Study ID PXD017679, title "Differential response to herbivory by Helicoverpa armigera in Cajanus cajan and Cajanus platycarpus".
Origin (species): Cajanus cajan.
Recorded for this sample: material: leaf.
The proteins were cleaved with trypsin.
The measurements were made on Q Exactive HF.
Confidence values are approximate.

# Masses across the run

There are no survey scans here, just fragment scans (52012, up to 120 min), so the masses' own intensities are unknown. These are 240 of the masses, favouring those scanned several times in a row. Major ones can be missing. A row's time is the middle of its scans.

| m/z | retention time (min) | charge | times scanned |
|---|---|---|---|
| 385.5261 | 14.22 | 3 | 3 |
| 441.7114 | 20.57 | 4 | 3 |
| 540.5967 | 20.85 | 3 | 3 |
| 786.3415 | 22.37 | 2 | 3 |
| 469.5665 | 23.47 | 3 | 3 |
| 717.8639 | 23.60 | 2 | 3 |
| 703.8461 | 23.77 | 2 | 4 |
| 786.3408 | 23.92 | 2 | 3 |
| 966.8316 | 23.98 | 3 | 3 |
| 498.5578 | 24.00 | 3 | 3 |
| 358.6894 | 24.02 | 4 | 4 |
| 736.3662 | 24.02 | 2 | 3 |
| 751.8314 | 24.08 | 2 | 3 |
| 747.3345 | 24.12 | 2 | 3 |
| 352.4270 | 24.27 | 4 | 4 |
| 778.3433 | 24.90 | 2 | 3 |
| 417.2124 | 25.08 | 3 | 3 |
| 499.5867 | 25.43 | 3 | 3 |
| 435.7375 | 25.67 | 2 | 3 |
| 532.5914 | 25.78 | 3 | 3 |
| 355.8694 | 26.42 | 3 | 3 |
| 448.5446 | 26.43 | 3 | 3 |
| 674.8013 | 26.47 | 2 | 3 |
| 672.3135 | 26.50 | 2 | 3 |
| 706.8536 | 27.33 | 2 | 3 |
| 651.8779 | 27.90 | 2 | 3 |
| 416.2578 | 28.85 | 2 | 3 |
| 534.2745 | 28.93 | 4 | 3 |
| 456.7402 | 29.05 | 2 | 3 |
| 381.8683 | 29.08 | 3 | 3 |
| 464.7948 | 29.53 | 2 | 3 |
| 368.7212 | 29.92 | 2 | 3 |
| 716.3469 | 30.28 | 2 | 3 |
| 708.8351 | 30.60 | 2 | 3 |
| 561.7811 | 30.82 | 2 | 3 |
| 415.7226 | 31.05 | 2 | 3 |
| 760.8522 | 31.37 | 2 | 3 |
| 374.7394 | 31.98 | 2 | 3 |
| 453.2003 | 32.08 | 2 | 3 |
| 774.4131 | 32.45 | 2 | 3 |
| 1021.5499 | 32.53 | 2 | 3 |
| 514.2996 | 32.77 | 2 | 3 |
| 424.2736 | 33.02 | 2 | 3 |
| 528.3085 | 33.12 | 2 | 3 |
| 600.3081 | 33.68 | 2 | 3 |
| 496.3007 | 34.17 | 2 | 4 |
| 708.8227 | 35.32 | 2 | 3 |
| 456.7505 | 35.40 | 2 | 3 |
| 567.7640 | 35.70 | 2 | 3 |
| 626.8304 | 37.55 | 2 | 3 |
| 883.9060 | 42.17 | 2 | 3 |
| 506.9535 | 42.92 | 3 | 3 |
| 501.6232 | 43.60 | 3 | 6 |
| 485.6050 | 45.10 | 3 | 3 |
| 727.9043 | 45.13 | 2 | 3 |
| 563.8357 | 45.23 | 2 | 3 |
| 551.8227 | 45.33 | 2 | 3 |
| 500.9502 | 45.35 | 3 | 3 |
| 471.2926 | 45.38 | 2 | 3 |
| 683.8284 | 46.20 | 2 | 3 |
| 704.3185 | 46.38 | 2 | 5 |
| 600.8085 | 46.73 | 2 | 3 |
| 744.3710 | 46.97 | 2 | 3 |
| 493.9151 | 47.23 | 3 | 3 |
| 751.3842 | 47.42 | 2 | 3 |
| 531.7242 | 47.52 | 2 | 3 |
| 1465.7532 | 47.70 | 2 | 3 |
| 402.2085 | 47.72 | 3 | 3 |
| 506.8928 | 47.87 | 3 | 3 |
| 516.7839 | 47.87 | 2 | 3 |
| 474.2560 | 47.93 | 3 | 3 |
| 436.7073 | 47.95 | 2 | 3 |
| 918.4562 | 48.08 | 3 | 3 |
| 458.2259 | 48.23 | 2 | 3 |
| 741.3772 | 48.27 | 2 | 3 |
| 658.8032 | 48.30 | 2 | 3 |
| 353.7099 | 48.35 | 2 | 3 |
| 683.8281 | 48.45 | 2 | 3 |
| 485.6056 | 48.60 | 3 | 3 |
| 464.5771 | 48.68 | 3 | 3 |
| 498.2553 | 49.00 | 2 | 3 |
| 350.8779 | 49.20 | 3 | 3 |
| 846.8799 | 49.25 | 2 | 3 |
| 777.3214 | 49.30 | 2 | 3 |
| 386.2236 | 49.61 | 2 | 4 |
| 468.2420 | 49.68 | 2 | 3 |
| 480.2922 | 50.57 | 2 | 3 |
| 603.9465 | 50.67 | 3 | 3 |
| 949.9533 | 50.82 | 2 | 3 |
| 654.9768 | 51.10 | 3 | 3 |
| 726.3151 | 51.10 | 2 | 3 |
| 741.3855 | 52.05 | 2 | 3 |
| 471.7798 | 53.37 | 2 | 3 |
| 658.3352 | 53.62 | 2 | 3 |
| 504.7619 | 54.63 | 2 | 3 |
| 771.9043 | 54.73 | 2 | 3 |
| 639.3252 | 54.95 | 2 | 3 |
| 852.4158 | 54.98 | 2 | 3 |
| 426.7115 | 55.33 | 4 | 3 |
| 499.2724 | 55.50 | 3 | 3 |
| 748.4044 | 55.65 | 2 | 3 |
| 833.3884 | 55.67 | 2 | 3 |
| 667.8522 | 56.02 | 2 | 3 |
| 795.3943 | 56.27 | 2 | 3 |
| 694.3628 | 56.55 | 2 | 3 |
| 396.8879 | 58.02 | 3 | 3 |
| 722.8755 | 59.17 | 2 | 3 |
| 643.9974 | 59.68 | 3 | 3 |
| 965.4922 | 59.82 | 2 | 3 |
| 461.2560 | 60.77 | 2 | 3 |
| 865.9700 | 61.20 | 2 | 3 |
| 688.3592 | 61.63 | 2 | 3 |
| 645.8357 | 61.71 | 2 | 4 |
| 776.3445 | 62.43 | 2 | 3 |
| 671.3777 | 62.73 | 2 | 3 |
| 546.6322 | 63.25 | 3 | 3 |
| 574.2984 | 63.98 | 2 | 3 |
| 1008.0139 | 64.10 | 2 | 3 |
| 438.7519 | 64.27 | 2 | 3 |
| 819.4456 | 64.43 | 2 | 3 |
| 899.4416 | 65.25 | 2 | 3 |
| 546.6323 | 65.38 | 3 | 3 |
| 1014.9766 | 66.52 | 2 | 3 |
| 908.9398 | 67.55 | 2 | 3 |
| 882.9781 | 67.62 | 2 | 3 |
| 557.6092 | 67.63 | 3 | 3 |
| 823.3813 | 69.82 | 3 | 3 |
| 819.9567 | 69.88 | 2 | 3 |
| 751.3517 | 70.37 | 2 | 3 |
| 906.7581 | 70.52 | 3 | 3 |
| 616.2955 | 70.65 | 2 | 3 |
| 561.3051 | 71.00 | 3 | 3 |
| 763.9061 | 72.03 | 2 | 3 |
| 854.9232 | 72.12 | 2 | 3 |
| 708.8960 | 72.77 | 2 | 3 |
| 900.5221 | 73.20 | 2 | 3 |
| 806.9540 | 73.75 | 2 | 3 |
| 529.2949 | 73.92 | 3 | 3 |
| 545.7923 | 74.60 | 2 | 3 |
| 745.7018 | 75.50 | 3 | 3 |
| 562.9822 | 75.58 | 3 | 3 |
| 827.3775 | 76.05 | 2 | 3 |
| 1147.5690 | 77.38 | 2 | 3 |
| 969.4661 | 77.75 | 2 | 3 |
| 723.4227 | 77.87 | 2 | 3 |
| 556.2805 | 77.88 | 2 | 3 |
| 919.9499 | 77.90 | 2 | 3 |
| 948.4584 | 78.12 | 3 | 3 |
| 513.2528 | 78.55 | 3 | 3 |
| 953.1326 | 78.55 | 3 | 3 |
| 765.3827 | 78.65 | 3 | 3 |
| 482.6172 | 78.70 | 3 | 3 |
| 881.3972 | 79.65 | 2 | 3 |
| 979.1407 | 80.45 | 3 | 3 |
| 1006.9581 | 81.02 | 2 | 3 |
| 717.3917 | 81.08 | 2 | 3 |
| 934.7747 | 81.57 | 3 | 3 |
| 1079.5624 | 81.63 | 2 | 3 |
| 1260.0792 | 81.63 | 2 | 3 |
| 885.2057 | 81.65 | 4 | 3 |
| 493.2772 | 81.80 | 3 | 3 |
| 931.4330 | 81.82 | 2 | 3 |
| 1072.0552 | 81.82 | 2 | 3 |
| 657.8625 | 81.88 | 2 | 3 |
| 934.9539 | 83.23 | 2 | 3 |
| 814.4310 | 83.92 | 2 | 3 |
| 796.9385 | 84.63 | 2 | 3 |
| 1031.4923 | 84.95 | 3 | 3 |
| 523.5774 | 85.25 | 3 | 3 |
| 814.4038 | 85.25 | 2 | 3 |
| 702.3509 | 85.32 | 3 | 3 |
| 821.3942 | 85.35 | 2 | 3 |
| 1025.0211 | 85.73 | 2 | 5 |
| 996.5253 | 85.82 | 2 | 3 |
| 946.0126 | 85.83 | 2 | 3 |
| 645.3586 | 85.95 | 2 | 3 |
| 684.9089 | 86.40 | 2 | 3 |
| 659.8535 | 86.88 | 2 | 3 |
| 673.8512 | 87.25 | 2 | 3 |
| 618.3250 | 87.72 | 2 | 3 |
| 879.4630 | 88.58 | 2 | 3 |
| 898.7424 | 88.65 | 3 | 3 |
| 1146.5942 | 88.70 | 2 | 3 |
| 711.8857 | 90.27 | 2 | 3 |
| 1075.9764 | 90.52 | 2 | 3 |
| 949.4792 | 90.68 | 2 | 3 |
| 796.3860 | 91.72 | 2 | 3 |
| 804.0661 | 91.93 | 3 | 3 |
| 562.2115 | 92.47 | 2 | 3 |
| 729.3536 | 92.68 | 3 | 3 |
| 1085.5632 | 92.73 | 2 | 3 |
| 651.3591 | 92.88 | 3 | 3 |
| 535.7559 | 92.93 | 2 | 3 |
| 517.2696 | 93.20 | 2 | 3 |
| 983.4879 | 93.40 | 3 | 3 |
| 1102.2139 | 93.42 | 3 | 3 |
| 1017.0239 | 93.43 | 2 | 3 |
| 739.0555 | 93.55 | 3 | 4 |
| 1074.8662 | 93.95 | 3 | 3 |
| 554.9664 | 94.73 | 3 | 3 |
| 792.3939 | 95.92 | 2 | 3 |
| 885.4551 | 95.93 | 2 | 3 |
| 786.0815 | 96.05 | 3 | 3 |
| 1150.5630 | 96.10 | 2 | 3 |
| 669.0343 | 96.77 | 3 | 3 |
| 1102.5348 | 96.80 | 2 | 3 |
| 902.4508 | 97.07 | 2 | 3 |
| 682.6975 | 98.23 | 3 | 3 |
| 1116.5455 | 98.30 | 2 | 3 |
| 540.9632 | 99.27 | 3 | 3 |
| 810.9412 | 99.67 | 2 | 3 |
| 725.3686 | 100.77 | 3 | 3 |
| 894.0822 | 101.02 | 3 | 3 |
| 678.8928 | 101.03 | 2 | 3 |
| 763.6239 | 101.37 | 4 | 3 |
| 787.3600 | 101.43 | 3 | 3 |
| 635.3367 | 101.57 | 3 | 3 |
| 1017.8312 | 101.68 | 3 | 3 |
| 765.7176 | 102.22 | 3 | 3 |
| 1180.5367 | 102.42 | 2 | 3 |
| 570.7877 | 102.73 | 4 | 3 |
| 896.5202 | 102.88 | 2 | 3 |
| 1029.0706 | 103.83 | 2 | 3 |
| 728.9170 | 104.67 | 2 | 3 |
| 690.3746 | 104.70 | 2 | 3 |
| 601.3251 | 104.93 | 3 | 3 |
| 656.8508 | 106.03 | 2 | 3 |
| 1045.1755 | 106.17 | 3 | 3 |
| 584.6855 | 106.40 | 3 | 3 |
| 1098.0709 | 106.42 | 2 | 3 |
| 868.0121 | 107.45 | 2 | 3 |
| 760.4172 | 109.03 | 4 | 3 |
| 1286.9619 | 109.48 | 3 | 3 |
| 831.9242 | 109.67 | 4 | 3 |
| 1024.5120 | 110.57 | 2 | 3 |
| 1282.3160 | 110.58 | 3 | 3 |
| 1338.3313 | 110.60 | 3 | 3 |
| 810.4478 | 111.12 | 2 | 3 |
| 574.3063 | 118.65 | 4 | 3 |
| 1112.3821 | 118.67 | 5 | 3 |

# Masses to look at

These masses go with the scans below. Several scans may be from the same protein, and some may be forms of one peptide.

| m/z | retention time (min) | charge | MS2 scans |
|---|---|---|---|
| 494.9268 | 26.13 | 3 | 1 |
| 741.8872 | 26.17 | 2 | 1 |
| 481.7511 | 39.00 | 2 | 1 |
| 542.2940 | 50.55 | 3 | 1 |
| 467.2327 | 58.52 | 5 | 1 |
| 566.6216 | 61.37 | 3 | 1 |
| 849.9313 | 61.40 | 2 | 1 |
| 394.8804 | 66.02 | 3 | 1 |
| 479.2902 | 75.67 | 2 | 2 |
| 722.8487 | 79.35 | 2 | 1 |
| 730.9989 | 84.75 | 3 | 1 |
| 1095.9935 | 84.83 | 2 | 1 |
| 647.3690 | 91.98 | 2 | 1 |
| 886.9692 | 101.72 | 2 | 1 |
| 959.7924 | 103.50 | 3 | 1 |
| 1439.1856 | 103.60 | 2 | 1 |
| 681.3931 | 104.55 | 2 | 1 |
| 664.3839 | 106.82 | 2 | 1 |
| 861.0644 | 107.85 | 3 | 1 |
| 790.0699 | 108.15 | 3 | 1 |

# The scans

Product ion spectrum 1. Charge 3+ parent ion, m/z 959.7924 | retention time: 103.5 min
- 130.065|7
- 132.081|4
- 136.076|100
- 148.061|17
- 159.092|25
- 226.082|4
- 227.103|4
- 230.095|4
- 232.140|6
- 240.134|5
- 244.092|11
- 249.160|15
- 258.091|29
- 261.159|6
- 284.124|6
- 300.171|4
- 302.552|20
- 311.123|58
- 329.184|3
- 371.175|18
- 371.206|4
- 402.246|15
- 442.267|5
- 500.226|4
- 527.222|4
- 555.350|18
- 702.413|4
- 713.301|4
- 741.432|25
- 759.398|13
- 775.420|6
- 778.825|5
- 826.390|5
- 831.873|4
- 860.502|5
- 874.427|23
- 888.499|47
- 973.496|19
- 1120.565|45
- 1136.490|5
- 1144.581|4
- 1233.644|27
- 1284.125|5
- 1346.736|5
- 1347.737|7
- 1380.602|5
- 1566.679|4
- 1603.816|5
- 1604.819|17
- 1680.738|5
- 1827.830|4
Sequence: KEIALWFPEGAANWQSSQHSWIYE (prob. 90%)
Protein: Nucleoside diphosphate kinase (KK1_036107, A0A151RIQ5)
Peaks accounted for: Imm-Y = 136.076, y2 = 311.123, b7 = 888.499, Imm-W = 159.092, b6 = 741.432, b5 = 555.350, y1 = 148.061, internal PEG = 284.124, a7 = 860.502, b2-H2O = 240.134, y9 = 1136.490, b4 = 442.267, b22^2 = 1284.125, internal ANWQ = 500.226, internal PE = 227.103, internal ALW = 371.206, internal LW = 300.171

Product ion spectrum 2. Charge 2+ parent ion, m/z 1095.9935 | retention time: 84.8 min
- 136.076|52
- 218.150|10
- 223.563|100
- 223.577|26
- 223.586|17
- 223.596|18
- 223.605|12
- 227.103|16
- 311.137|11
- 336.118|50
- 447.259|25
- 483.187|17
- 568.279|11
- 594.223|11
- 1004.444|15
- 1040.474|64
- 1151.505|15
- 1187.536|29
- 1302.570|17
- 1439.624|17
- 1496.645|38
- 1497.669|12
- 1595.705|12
Sequence: GDYFLVGHDFPSYMDTQAK (prob. 99%)
Protein: Alpha-1,4 glucan phosphorylase (KK1_015613, A0A151SZD7)
Peaks accounted for: y9 = 1040.474, Imm-Y = 136.076, b3 = 336.118, y13 = 1496.645, y10 = 1187.536, y4 = 447.259, y12 = 1439.624, b4 = 483.187, y11 = 1302.570, b9 = 1004.444, b10 = 1151.505, y14 = 1595.705, internal YF = 311.137, internal PSYMD = 594.223, y2 = 218.150

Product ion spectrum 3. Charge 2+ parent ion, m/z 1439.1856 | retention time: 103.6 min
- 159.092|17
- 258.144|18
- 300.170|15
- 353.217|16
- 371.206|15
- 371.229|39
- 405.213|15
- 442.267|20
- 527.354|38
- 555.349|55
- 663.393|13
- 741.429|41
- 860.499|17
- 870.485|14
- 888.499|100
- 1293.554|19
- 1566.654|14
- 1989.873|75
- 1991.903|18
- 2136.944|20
The same neutral mass as scan 1, in a different charge state and at about the same time. Shared peaks include that scan's b4, b5, b6 and b7.
Sequence: KEIALWFPEGAANWQSSQHSWIYE (prob. 85%)
Protein: Nucleoside diphosphate kinase (KK1_036107, A0A151RIQ5)
Peaks accounted for: b7 = 888.499, y17 = 1989.873, b5 = 555.349, b6 = 741.429, b3 = 371.229, a5 = 527.354, y18 = 2136.944, b4 = 442.267, b2 = 258.144, a7 = 860.499, Imm-W = 159.092, b3-H2O = 353.217, internal LW = 300.170, internal ALW = 371.206, b7-H2O = 870.485

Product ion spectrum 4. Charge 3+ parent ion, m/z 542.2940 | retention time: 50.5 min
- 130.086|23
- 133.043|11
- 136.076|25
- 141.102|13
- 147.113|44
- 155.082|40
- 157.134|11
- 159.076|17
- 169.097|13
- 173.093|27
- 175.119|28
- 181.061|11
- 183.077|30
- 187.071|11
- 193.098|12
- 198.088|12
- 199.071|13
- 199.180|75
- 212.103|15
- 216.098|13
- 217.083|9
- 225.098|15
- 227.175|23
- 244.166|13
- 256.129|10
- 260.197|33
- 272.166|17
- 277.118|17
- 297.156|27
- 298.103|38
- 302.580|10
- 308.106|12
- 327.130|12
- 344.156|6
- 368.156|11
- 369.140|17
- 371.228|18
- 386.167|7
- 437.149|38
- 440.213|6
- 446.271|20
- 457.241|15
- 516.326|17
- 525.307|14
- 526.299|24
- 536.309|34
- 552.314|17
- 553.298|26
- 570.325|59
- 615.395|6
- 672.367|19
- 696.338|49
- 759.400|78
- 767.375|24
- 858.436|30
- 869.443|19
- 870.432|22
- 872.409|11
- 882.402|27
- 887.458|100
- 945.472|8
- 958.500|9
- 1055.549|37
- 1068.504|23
Sequence: IIGATNPAQSEPGTIR (prob. 99%)
Protein: Nucleoside diphosphate kinase (KK1_036107, A0A151RIQ5)
Peaks accounted for: y8 = 887.458, y7 = 759.400, a2 = 199.180, b6 = 570.325, y10 = 1055.549, y1 = 175.119, internal PAQ = 297.156, b6-NH3 = 553.298, y5-NH3 = 526.299, b2 = 227.175, y8-NH3 = 870.432, y4 = 446.271, y8-H2O = 869.443, y6 = 672.367, b6-H2O = 552.314, y5^2 = 272.166, internal PGT = 256.129, y9 = 958.500, internal GATN = 344.156

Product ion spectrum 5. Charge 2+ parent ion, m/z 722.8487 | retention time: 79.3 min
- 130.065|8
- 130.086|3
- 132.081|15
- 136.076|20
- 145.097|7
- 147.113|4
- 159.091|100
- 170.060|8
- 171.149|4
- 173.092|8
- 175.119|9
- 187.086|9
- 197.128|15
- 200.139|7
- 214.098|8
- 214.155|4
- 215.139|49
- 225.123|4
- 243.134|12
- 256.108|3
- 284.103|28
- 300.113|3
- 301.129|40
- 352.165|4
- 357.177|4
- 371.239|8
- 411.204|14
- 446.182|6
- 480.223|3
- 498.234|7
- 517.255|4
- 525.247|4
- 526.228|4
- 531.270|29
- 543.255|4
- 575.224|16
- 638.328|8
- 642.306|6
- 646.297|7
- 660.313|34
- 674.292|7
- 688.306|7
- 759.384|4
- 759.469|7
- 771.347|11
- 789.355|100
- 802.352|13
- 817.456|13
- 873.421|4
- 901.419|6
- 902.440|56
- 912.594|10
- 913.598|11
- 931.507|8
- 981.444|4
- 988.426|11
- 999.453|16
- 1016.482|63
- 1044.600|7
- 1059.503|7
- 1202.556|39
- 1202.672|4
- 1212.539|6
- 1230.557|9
Sequence: EIWNIEEC[+57.0215]RVP (prob. 99%)
Protein: Alpha-1,4 glucan phosphorylase (KK1_015613, A0A151SZD7)
Peaks accounted for: Imm-W = 159.091, y6 = 789.355, y8 = 1016.482, y7 = 902.440, y2 = 215.139, internal WN = 301.129, y9 = 1202.556, y5 = 660.313, y4 = 531.270, internal EEC[+57.0215]R = 575.224, y8-NH3 = 999.453, y2-H2O = 197.128, b3-H2O = 411.204, b2 = 243.134, y6-H2O = 771.347, b9 = 1230.557, y3 = 371.239, b5-H2O = 638.328, internal EC[+57.0215]R = 446.182, y5-H2O = 642.306, b9-H2O = 1212.539, b4 = 543.255, b4-H2O = 525.247, b4-NH3 = 526.228, internal NIE = 357.177, b2-H2O = 225.123

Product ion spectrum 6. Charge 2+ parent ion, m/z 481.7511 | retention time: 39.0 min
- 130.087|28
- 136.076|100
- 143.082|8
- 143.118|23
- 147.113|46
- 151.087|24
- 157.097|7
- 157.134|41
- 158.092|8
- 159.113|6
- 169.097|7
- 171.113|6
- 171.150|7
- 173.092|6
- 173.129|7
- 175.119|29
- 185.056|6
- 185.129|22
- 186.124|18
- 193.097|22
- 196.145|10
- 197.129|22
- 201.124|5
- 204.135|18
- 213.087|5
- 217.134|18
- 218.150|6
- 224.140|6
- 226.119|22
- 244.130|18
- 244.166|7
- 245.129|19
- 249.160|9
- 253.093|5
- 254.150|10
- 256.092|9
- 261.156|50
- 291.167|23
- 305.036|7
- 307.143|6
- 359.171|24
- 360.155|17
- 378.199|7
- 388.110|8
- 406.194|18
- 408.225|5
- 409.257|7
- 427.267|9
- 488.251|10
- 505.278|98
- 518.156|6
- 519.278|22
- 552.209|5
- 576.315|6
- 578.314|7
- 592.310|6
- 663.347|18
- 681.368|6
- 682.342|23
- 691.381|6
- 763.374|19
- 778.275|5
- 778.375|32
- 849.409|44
Sequence: IADSAPFNK (prob. 99%)
Protein: Protein usf (KK1_030066, A0A151S0F1)
Peaks accounted for: y4 = 505.278, y2 = 261.156, y1 = 147.113, y8 = 849.409, a2 = 157.134, y7 = 778.375, y1-NH3 = 130.087, internal PFN = 359.171, b2 = 185.129, y6 = 663.347, y2-NH3 = 244.130, y4-NH3 = 488.251, y5 = 576.315, y3 = 408.225

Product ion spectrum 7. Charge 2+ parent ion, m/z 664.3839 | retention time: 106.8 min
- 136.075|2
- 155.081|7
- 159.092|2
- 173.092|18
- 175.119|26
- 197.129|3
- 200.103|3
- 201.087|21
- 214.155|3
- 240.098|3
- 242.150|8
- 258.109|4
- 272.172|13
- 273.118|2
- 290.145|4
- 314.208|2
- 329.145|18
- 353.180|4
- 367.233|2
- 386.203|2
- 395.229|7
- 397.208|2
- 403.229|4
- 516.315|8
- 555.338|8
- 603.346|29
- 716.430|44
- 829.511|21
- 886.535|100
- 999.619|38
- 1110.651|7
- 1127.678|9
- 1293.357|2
Sequence: unknown

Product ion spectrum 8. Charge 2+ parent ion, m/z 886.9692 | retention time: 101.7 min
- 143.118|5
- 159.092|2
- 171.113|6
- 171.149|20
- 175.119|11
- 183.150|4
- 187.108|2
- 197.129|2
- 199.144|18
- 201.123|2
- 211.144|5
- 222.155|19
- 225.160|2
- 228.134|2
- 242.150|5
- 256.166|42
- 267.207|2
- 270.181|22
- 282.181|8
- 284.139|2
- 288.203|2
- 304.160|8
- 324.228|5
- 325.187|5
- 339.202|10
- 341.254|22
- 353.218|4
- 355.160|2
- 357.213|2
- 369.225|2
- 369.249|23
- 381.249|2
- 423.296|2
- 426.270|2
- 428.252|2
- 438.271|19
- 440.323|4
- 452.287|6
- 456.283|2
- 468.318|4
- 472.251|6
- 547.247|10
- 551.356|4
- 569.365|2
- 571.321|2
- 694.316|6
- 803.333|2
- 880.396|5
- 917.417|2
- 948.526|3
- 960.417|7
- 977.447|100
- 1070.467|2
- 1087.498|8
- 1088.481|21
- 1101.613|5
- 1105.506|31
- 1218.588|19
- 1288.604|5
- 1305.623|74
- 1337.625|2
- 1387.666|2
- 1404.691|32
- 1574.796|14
Sequence: VVGLVSIQPWFGGEER (prob. 99%)
Protein: Gibberellin receptor GID1L3 (KK1_036308, A0A151RI67)
Peaks accounted for: y8 = 977.447, y11 = 1305.623, b3 = 256.166, y12 = 1404.691, y9 = 1105.506, b4 = 369.249, internal VGL = 270.181, a4 = 341.254, y9-NH3 = 1088.481, a2 = 171.149, y10 = 1218.588, b2 = 199.144, y14 = 1574.796, y1 = 175.119, internal IQP = 339.202, y5 = 547.247, y2 = 304.160, y9-H2O = 1087.498, y8-NH3 = 960.417, y6 = 694.316, internal GL = 171.113, internal IQ = 242.150, y7 = 880.396, y11-NH3 = 1288.604, internal GL-CO = 143.118, a5 = 440.323, b5 = 468.318, internal PW = 284.139, internal SI = 201.123, y12-NH3 = 1387.666, internal VS = 187.108, internal VSIQ = 428.252, internal GLVS = 357.213, Imm-W = 159.092

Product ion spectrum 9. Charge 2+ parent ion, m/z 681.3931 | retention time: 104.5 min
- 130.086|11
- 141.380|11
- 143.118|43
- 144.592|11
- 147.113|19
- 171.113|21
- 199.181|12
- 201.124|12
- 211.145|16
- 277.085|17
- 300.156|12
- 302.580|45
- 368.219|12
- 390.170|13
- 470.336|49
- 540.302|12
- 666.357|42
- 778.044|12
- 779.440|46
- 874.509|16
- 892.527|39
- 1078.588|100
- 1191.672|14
Sequence: GLIGEIISRFEK (prob. 99%)
Protein: Nucleoside diphosphate kinase (KK1_036107, A0A151RIQ5)
Peaks accounted for: y9 = 1078.588, y6 = 779.440, a2 = 143.118, y5 = 666.357, y7 = 892.527, b2 = 171.113, y1 = 147.113, y7-H2O = 874.509, y10 = 1191.672, internal IS = 201.124, internal IGE = 300.156, y1-NH3 = 130.086

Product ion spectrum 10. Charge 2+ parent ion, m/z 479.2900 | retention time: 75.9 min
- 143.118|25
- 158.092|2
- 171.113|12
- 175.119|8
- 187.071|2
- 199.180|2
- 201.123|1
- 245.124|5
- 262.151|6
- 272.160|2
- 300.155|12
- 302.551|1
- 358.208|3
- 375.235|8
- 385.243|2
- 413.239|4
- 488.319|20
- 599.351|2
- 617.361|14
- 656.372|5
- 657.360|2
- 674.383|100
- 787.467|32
Against scan 9, this peptide measures about 404.21 Da lighter. The peaks in common include scan 9's b2. Moved by the same mass: scan 9's y5 to 262.151 (y2 here), y6 to 375.235 (y3 here), y7 to 488.319 (y4 here), y9 to 674.383 (y6 here), y10 to 787.467 (y7 here).
Sequence: GLIGEIISR (prob. 99%)
Protein: Nucleoside diphosphate kinase (KK1_036107, A0A151RIQ5)
Peaks accounted for: y6 = 674.383, y7 = 787.467, a2 = 143.118, y4 = 488.319, y5 = 617.361, internal IGE = 300.155, b2 = 171.113, y3 = 375.235, y1 = 175.119, y2 = 262.151, y6-H2O = 656.372, y2-NH3 = 245.124, internal LIGE = 413.239, y3-NH3 = 358.208, internal GE = 187.071, y1-NH3 = 158.092, y5-H2O = 599.351, y6-NH3 = 657.360, internal IS = 201.123

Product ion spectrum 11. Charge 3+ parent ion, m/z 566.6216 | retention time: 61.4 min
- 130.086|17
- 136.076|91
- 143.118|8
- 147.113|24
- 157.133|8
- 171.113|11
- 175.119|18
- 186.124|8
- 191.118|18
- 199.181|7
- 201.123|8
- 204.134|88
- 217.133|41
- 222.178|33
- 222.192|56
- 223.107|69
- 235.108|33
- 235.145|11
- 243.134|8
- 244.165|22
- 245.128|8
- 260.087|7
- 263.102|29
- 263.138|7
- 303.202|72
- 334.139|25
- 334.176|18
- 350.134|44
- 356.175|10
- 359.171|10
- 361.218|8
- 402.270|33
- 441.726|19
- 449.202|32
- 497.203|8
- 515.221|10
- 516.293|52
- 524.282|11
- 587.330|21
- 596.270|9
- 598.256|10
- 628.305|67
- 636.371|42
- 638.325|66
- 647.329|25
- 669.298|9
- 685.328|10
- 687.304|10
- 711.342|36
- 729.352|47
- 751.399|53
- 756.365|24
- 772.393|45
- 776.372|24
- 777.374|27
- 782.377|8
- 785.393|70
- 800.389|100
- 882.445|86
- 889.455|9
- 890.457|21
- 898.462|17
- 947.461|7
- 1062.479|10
Sequence: IQRDDTAFDAYVVGK (prob. 99%)
Protein: Protein usf (KK1_030066, A0A151S0F1)
Peaks accounted for: b7 = 800.389, Imm-Y = 136.076, y2 = 204.134, y3 = 303.202, b5 = 628.305, y7 = 751.399, b6 = 729.352, a7 = 772.393, internal DAY = 350.134, y6 = 636.371, b6-H2O = 711.342, internal AY = 235.108, y4 = 402.270, internal DAYV = 449.202, internal FD = 263.102, internal AFD = 334.139, b14^2 = 776.372, y1 = 147.113, internal AYV = 334.176, b3-NH3^2 = 191.118, y8 = 898.462, y1-NH3 = 130.086, internal YV-CO = 235.145, b9 = 1062.479, internal QRDD = 515.221, b6-H2O^2 = 356.175, b7-H2O = 782.377, y2-H2O = 186.124, internal FDAY = 497.203, internal YV = 263.138, b8 = 947.461

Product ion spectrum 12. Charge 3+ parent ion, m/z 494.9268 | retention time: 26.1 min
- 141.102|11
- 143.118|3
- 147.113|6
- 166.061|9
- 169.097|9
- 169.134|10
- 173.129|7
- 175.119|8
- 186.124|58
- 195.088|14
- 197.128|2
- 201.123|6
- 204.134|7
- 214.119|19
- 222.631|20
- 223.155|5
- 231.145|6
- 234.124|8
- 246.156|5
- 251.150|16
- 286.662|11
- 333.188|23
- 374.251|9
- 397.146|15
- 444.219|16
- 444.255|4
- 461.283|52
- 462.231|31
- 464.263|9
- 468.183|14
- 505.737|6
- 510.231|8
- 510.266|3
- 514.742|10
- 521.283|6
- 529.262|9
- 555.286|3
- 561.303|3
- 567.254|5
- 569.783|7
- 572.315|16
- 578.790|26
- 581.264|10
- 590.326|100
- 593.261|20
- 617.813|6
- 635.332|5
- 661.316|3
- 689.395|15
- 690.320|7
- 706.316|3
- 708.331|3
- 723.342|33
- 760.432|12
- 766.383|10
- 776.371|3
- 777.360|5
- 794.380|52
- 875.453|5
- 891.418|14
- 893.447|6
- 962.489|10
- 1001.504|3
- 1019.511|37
Sequence: NVIHGSDAVESARK (prob. 99%)
Protein: Nucleoside diphosphate kinase (KK1_036107, A0A151RIQ5)
Peaks accounted for: y5 = 590.326, a2 = 186.124, y4 = 461.283, b8 = 794.380, y10 = 1019.511, b7 = 723.342, y11^2 = 578.790, y4-NH3^2 = 222.631, b2 = 214.119, internal ESAR = 444.219, internal IH = 251.150, y5-H2O = 572.315, internal HGSD = 397.146, y6 = 689.395, internal HG = 195.088, y7 = 760.432, y5-H2O^2 = 286.662, a8 = 766.383, y9 = 962.489, b4 = 464.263, y3 = 374.251, y11-H2O^2 = 569.783, y4^2 = 231.145, b5 = 521.283, b9 = 893.447, y1 = 147.113, y12^2 = 635.332, b8-NH3 = 777.360, internal IH-CO = 223.155, y8 = 875.453, y4-NH3 = 444.255, b7-NH3 = 706.316, y10-H2O = 1001.504, b8-H2O = 776.371

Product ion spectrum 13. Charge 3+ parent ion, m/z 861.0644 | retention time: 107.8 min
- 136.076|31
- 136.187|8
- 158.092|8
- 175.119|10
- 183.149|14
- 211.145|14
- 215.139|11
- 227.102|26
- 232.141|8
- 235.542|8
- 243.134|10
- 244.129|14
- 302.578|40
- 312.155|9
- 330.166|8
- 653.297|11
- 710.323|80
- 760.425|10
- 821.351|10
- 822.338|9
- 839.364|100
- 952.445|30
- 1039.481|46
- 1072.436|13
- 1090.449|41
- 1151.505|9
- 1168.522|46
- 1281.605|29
Sequence: SGVFGSYDYNPLLESLEGNSGYGR (prob. 90%)
Protein: Alpha-1,4 glucan phosphorylase (KK1_015613, A0A151SZD7)
Peaks accounted for: y8 = 839.364, y7 = 710.323, y10 = 1039.481, y11 = 1168.522, b10 = 1090.449, Imm-Y = 136.076, y9 = 952.445, y12 = 1281.605, internal PL-CO = 183.149, internal PL = 211.145, b3 = 244.129, b10-H2O = 1072.436, y6 = 653.297, internal LE-CO = 215.139, y1 = 175.119, y8-H2O = 821.351, internal LE = 243.134, y11-NH3 = 1151.505, y8-NH3 = 822.338, internal LES-H2O = 312.155, y1-NH3 = 158.092, y2 = 232.141, internal LES = 330.166

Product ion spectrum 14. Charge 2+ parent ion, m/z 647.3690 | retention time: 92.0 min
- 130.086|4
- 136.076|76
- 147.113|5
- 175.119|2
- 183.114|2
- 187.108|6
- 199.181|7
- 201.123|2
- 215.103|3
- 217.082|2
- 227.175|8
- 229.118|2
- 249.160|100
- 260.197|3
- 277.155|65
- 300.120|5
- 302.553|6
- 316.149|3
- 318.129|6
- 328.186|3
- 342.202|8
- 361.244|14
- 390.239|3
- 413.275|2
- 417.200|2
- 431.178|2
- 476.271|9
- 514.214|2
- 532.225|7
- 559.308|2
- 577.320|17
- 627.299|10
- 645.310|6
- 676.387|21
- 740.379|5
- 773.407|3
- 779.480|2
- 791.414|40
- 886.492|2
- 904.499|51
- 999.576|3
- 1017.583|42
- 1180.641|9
Sequence: IYILDVTDTLK (prob. 99%)
Protein: Stress up-regulated Nod 19 protein (KK1_028604, A0A151S495)
Peaks accounted for: a2 = 249.160, Imm-Y = 136.076, b2 = 277.155, y8 = 904.499, y9 = 1017.583, y7 = 791.414, y6 = 676.387, y5 = 577.320, y3 = 361.244, y4 = 476.271, y10 = 1180.641, internal ILD = 342.202, internal IL = 227.175, internal IL-CO = 199.181, internal TDT = 318.129, internal DV-CO = 187.108, y1 = 147.113, internal TDT-H2O = 300.120, y1-NH3 = 130.086, y7-H2O = 773.407, y9-H2O = 999.576, y2 = 260.197, b3 = 390.239, internal DVT = 316.149, internal DV = 215.103, internal LDV = 328.186, y8-H2O = 886.492, internal VT = 201.123, internal LD = 229.118, internal TD = 217.082, internal VTDT = 417.200, internal VT-H2O = 183.114, internal DVTD = 431.178, y5-H2O = 559.308

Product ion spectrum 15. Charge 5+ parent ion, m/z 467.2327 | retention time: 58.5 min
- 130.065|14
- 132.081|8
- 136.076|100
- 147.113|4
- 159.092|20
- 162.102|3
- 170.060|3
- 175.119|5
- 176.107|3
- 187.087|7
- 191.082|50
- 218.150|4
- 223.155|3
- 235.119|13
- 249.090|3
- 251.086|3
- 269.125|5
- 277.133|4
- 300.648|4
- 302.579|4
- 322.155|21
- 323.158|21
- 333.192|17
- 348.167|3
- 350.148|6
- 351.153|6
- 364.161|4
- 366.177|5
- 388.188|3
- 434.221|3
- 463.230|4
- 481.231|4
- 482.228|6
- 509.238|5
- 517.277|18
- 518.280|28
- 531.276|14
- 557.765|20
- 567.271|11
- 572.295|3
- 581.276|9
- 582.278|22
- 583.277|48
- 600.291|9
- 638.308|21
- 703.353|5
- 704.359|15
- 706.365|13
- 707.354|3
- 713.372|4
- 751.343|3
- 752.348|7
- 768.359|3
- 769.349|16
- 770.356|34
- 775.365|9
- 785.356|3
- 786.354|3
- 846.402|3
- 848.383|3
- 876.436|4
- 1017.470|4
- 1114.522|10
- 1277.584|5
Sequence: VSGVPHEVHIYPGNAHAFMNR (prob. 90%)
Protein: Protein usf (KK1_030066, A0A151S0F1)
Peaks accounted for: Imm-Y = 136.076, y5 = 638.308, y10^2 = 557.765, y4 = 567.271, y10 = 1114.522, y6 = 775.365, internal PHEVH = 600.291, y11 = 1277.584, y1 = 175.119, y9^2 = 509.238, internal PGN = 269.125, internal HEV = 366.177, internal PHE = 364.161, y9 = 1017.470, internal VPHE = 463.230, internal PHEVHI = 713.372, internal HEV-H2O = 348.167, y7 = 846.402, y6^2 = 388.188

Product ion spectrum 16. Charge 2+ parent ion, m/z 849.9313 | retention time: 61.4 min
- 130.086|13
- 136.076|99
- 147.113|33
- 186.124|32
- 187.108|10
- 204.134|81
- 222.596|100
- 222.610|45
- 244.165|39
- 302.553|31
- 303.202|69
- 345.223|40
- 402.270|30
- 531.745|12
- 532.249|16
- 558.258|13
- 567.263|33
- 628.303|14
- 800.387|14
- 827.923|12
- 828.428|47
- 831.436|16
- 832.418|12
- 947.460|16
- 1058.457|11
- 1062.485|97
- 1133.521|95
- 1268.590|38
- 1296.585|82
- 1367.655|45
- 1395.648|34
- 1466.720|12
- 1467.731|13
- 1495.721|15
Sequence: IQRDDTAFDAYVVGK at M+1 (prob. 99%)
Protein: Protein usf (KK1_030066, A0A151S0F1)
Peaks accounted for: Imm-Y = 136.076, b9 = 1062.485, b10 = 1133.521, b11 = 1296.585, y2 = 204.134, y3 = 303.202, a12 = 1367.655, a11 = 1268.590, b12 = 1395.648, y1 = 147.113, b10^2 = 567.263, y2-H2O = 186.124, y4 = 402.270, b9^2+i = 532.249, b8 = 947.460, b7 = 800.387, b5 = 628.303, y1-NH3 = 130.086, b10-H2O^2 = 558.258, b9^2 = 531.745, y2-NH3 = 187.108

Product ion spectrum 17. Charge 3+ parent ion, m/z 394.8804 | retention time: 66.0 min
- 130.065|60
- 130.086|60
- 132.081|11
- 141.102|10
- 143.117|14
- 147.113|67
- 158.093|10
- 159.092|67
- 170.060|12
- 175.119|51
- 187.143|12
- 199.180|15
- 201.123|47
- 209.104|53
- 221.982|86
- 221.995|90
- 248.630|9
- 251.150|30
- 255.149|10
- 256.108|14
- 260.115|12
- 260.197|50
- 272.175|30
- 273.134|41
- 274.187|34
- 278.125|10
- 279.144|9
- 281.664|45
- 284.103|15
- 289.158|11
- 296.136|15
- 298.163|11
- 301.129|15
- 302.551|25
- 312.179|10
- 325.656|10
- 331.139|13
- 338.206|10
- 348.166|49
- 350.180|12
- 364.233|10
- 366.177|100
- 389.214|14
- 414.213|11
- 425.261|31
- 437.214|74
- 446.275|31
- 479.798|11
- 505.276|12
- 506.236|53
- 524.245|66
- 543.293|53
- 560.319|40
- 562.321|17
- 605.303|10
Sequence: DIHASVNWLK (prob. 99%)
Protein: Protein usf (KK1_030066, A0A151S0F1)
Peaks accounted for: b3 = 366.177, b4 = 437.214, y1 = 147.113, Imm-W = 159.092, b5 = 524.245, y1-NH3 = 130.086, internal HA = 209.104, b5-H2O = 506.236, y4-NH3 = 543.293, y2 = 260.197, b3-H2O = 348.166, a2 = 201.123, internal NW-CO = 273.134, y4 = 560.319, y3 = 446.275, internal IH = 251.150, internal NW = 301.129, internal HAS = 296.136, internal NWL = 414.213, internal HAS-H2O = 278.125, b6-H2O = 605.303

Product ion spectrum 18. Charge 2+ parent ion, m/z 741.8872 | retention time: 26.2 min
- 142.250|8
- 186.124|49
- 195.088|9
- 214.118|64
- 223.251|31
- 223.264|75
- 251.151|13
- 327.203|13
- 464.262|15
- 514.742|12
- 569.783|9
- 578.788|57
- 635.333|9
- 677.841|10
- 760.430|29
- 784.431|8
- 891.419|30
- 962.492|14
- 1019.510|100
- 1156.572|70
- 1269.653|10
Same neutral mass as scan 12, at another charge and at about the same time. Shared peaks include scan 12's b2, b4, y7, y9, y10, y11^2 and y12^2.
Sequence: NVIHGSDAVESARK (prob. 90%)
Protein: Nucleoside diphosphate kinase (KK1_036107, A0A151RIQ5)
Peaks accounted for: y10 = 1019.510, y11 = 1156.572, b2 = 214.118, y11^2 = 578.788, a2 = 186.124, y7 = 760.430, b4 = 464.262, y9 = 962.492, b3 = 327.203, internal IH = 251.151, y12 = 1269.653, internal HG = 195.088, y12^2 = 635.333, y11-H2O^2 = 569.783

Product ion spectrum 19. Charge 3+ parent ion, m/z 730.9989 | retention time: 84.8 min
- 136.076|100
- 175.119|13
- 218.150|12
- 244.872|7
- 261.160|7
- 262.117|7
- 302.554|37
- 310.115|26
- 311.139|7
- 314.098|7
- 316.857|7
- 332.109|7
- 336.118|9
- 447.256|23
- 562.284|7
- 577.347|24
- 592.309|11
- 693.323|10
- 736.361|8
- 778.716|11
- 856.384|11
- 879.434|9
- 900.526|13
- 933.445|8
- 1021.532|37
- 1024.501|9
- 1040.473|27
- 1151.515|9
The same neutral mass as scan 2, at another charge and at about the same time. Shared peaks include scan 2's b3, b10, y2, y4 and y9.
Sequence: GDYFLVGHDFPSYMDTQAK (prob. 90%)
Protein: Alpha-1,4 glucan phosphorylase (KK1_015613, A0A151SZD7)
Peaks accounted for: Imm-Y = 136.076, y9 = 1040.473, internal GHD = 310.115, y4 = 447.256, y2 = 218.150, y7 = 856.384, y6 = 693.323, b3 = 336.118, b10 = 1151.515, y5 = 562.284, internal FL = 261.160, internal YF = 311.139

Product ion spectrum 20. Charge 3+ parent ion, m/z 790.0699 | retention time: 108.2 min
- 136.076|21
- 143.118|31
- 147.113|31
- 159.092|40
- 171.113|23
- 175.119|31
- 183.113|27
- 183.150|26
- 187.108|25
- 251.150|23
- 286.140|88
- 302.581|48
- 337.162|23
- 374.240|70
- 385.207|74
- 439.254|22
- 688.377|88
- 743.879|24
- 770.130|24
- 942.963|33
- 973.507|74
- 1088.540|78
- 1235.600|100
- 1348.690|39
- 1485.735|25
Sequence: VGLDVAEAQHLFDGLDWQGAVK (prob. 90%)
Protein: Protein usf (KK1_030066, A0A151S0F1)
Peaks accounted for: y11 = 1235.600, y6 = 688.377, internal GLD = 286.140, y10 = 1088.540, y9 = 973.507, b4 = 385.207, y4 = 374.240, Imm-W = 159.092, y12 = 1348.690, y17^2 = 942.963, internal GL-CO = 143.118, y1 = 147.113, y13 = 1485.735, internal HL = 251.150, internal GL = 171.113, internal AQH = 337.162

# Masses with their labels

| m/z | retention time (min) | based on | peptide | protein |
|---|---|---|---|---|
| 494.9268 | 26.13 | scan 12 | NVIHGSDAVESARK | Nucleoside diphosphate kinase (A0A151RIQ5) |
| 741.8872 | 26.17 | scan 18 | NVIHGSDAVESARK | Nucleoside diphosphate kinase (A0A151RIQ5) |
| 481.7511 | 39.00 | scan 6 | IADSAPFNK | Protein usf (A0A151S0F1) |
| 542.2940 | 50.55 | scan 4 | IIGATNPAQSEPGTIR | Nucleoside diphosphate kinase (A0A151RIQ5) |
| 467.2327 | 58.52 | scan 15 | VSGVPHEVHIYPGNAHAFMNR | Protein usf (A0A151S0F1) |
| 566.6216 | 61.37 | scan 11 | IQRDDTAFDAYVVGK | Protein usf (A0A151S0F1) |
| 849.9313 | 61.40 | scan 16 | IQRDDTAFDAYVVGK at M+1 | Protein usf (A0A151S0F1) |
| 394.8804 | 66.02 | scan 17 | DIHASVNWLK | Protein usf (A0A151S0F1) |
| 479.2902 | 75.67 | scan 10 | GLIGEIISR | Nucleoside diphosphate kinase (A0A151RIQ5) |
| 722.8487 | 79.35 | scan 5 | EIWNIEEC[+57.0215]RVP | Alpha-1,4 glucan phosphorylase (A0A151SZD7) |
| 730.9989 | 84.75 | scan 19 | GDYFLVGHDFPSYMDTQAK | Alpha-1,4 glucan phosphorylase (A0A151SZD7) |
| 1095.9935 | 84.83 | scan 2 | GDYFLVGHDFPSYMDTQAK | Alpha-1,4 glucan phosphorylase (A0A151SZD7) |
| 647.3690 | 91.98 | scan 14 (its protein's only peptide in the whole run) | IYILDVTDTLK | Stress up-regulated Nod 19 protein (A0A151S495) (rests on one peptide) |
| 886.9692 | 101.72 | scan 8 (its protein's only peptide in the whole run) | VVGLVSIQPWFGGEER | Gibberellin receptor GID1L3 (A0A151RI67) (rests on one peptide) |
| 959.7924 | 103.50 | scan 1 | KEIALWFPEGAANWQSSQHSWIYE | Nucleoside diphosphate kinase (A0A151RIQ5) |
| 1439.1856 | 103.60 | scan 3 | KEIALWFPEGAANWQSSQHSWIYE | Nucleoside diphosphate kinase (A0A151RIQ5) |
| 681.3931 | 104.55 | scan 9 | GLIGEIISRFEK | Nucleoside diphosphate kinase (A0A151RIQ5) |
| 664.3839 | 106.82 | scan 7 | unknown | - |
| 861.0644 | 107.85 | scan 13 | SGVFGSYDYNPLLESLEGNSGYGR | Alpha-1,4 glucan phosphorylase (A0A151SZD7) |
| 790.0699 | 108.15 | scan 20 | VGLDVAEAQHLFDGLDWQGAVK | Protein usf (A0A151S0F1) |

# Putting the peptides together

- Scans 1, 3, 4, 9, 10, 12 and 18: 5 peptides of Nucleoside diphosphate kinase (KK1_036107, A0A151RIQ5). These scans cover residues 17-28, 88-103 and 113-149 of its 149 residues.
- Scans 2, 5, 13 and 19: 3 peptides of Alpha-1,4 glucan phosphorylase (KK1_015613, A0A151SZD7). These scans cover residues 753-795 and 832-842 of its 842 residues.
- Scans 6, 11, 15, 16, 17 and 20: 5 peptides of Protein usf (KK1_030066, A0A151S0F1). These scans cover residues 29-37, 40-54, 99-130 and 211-231 of its 269 residues.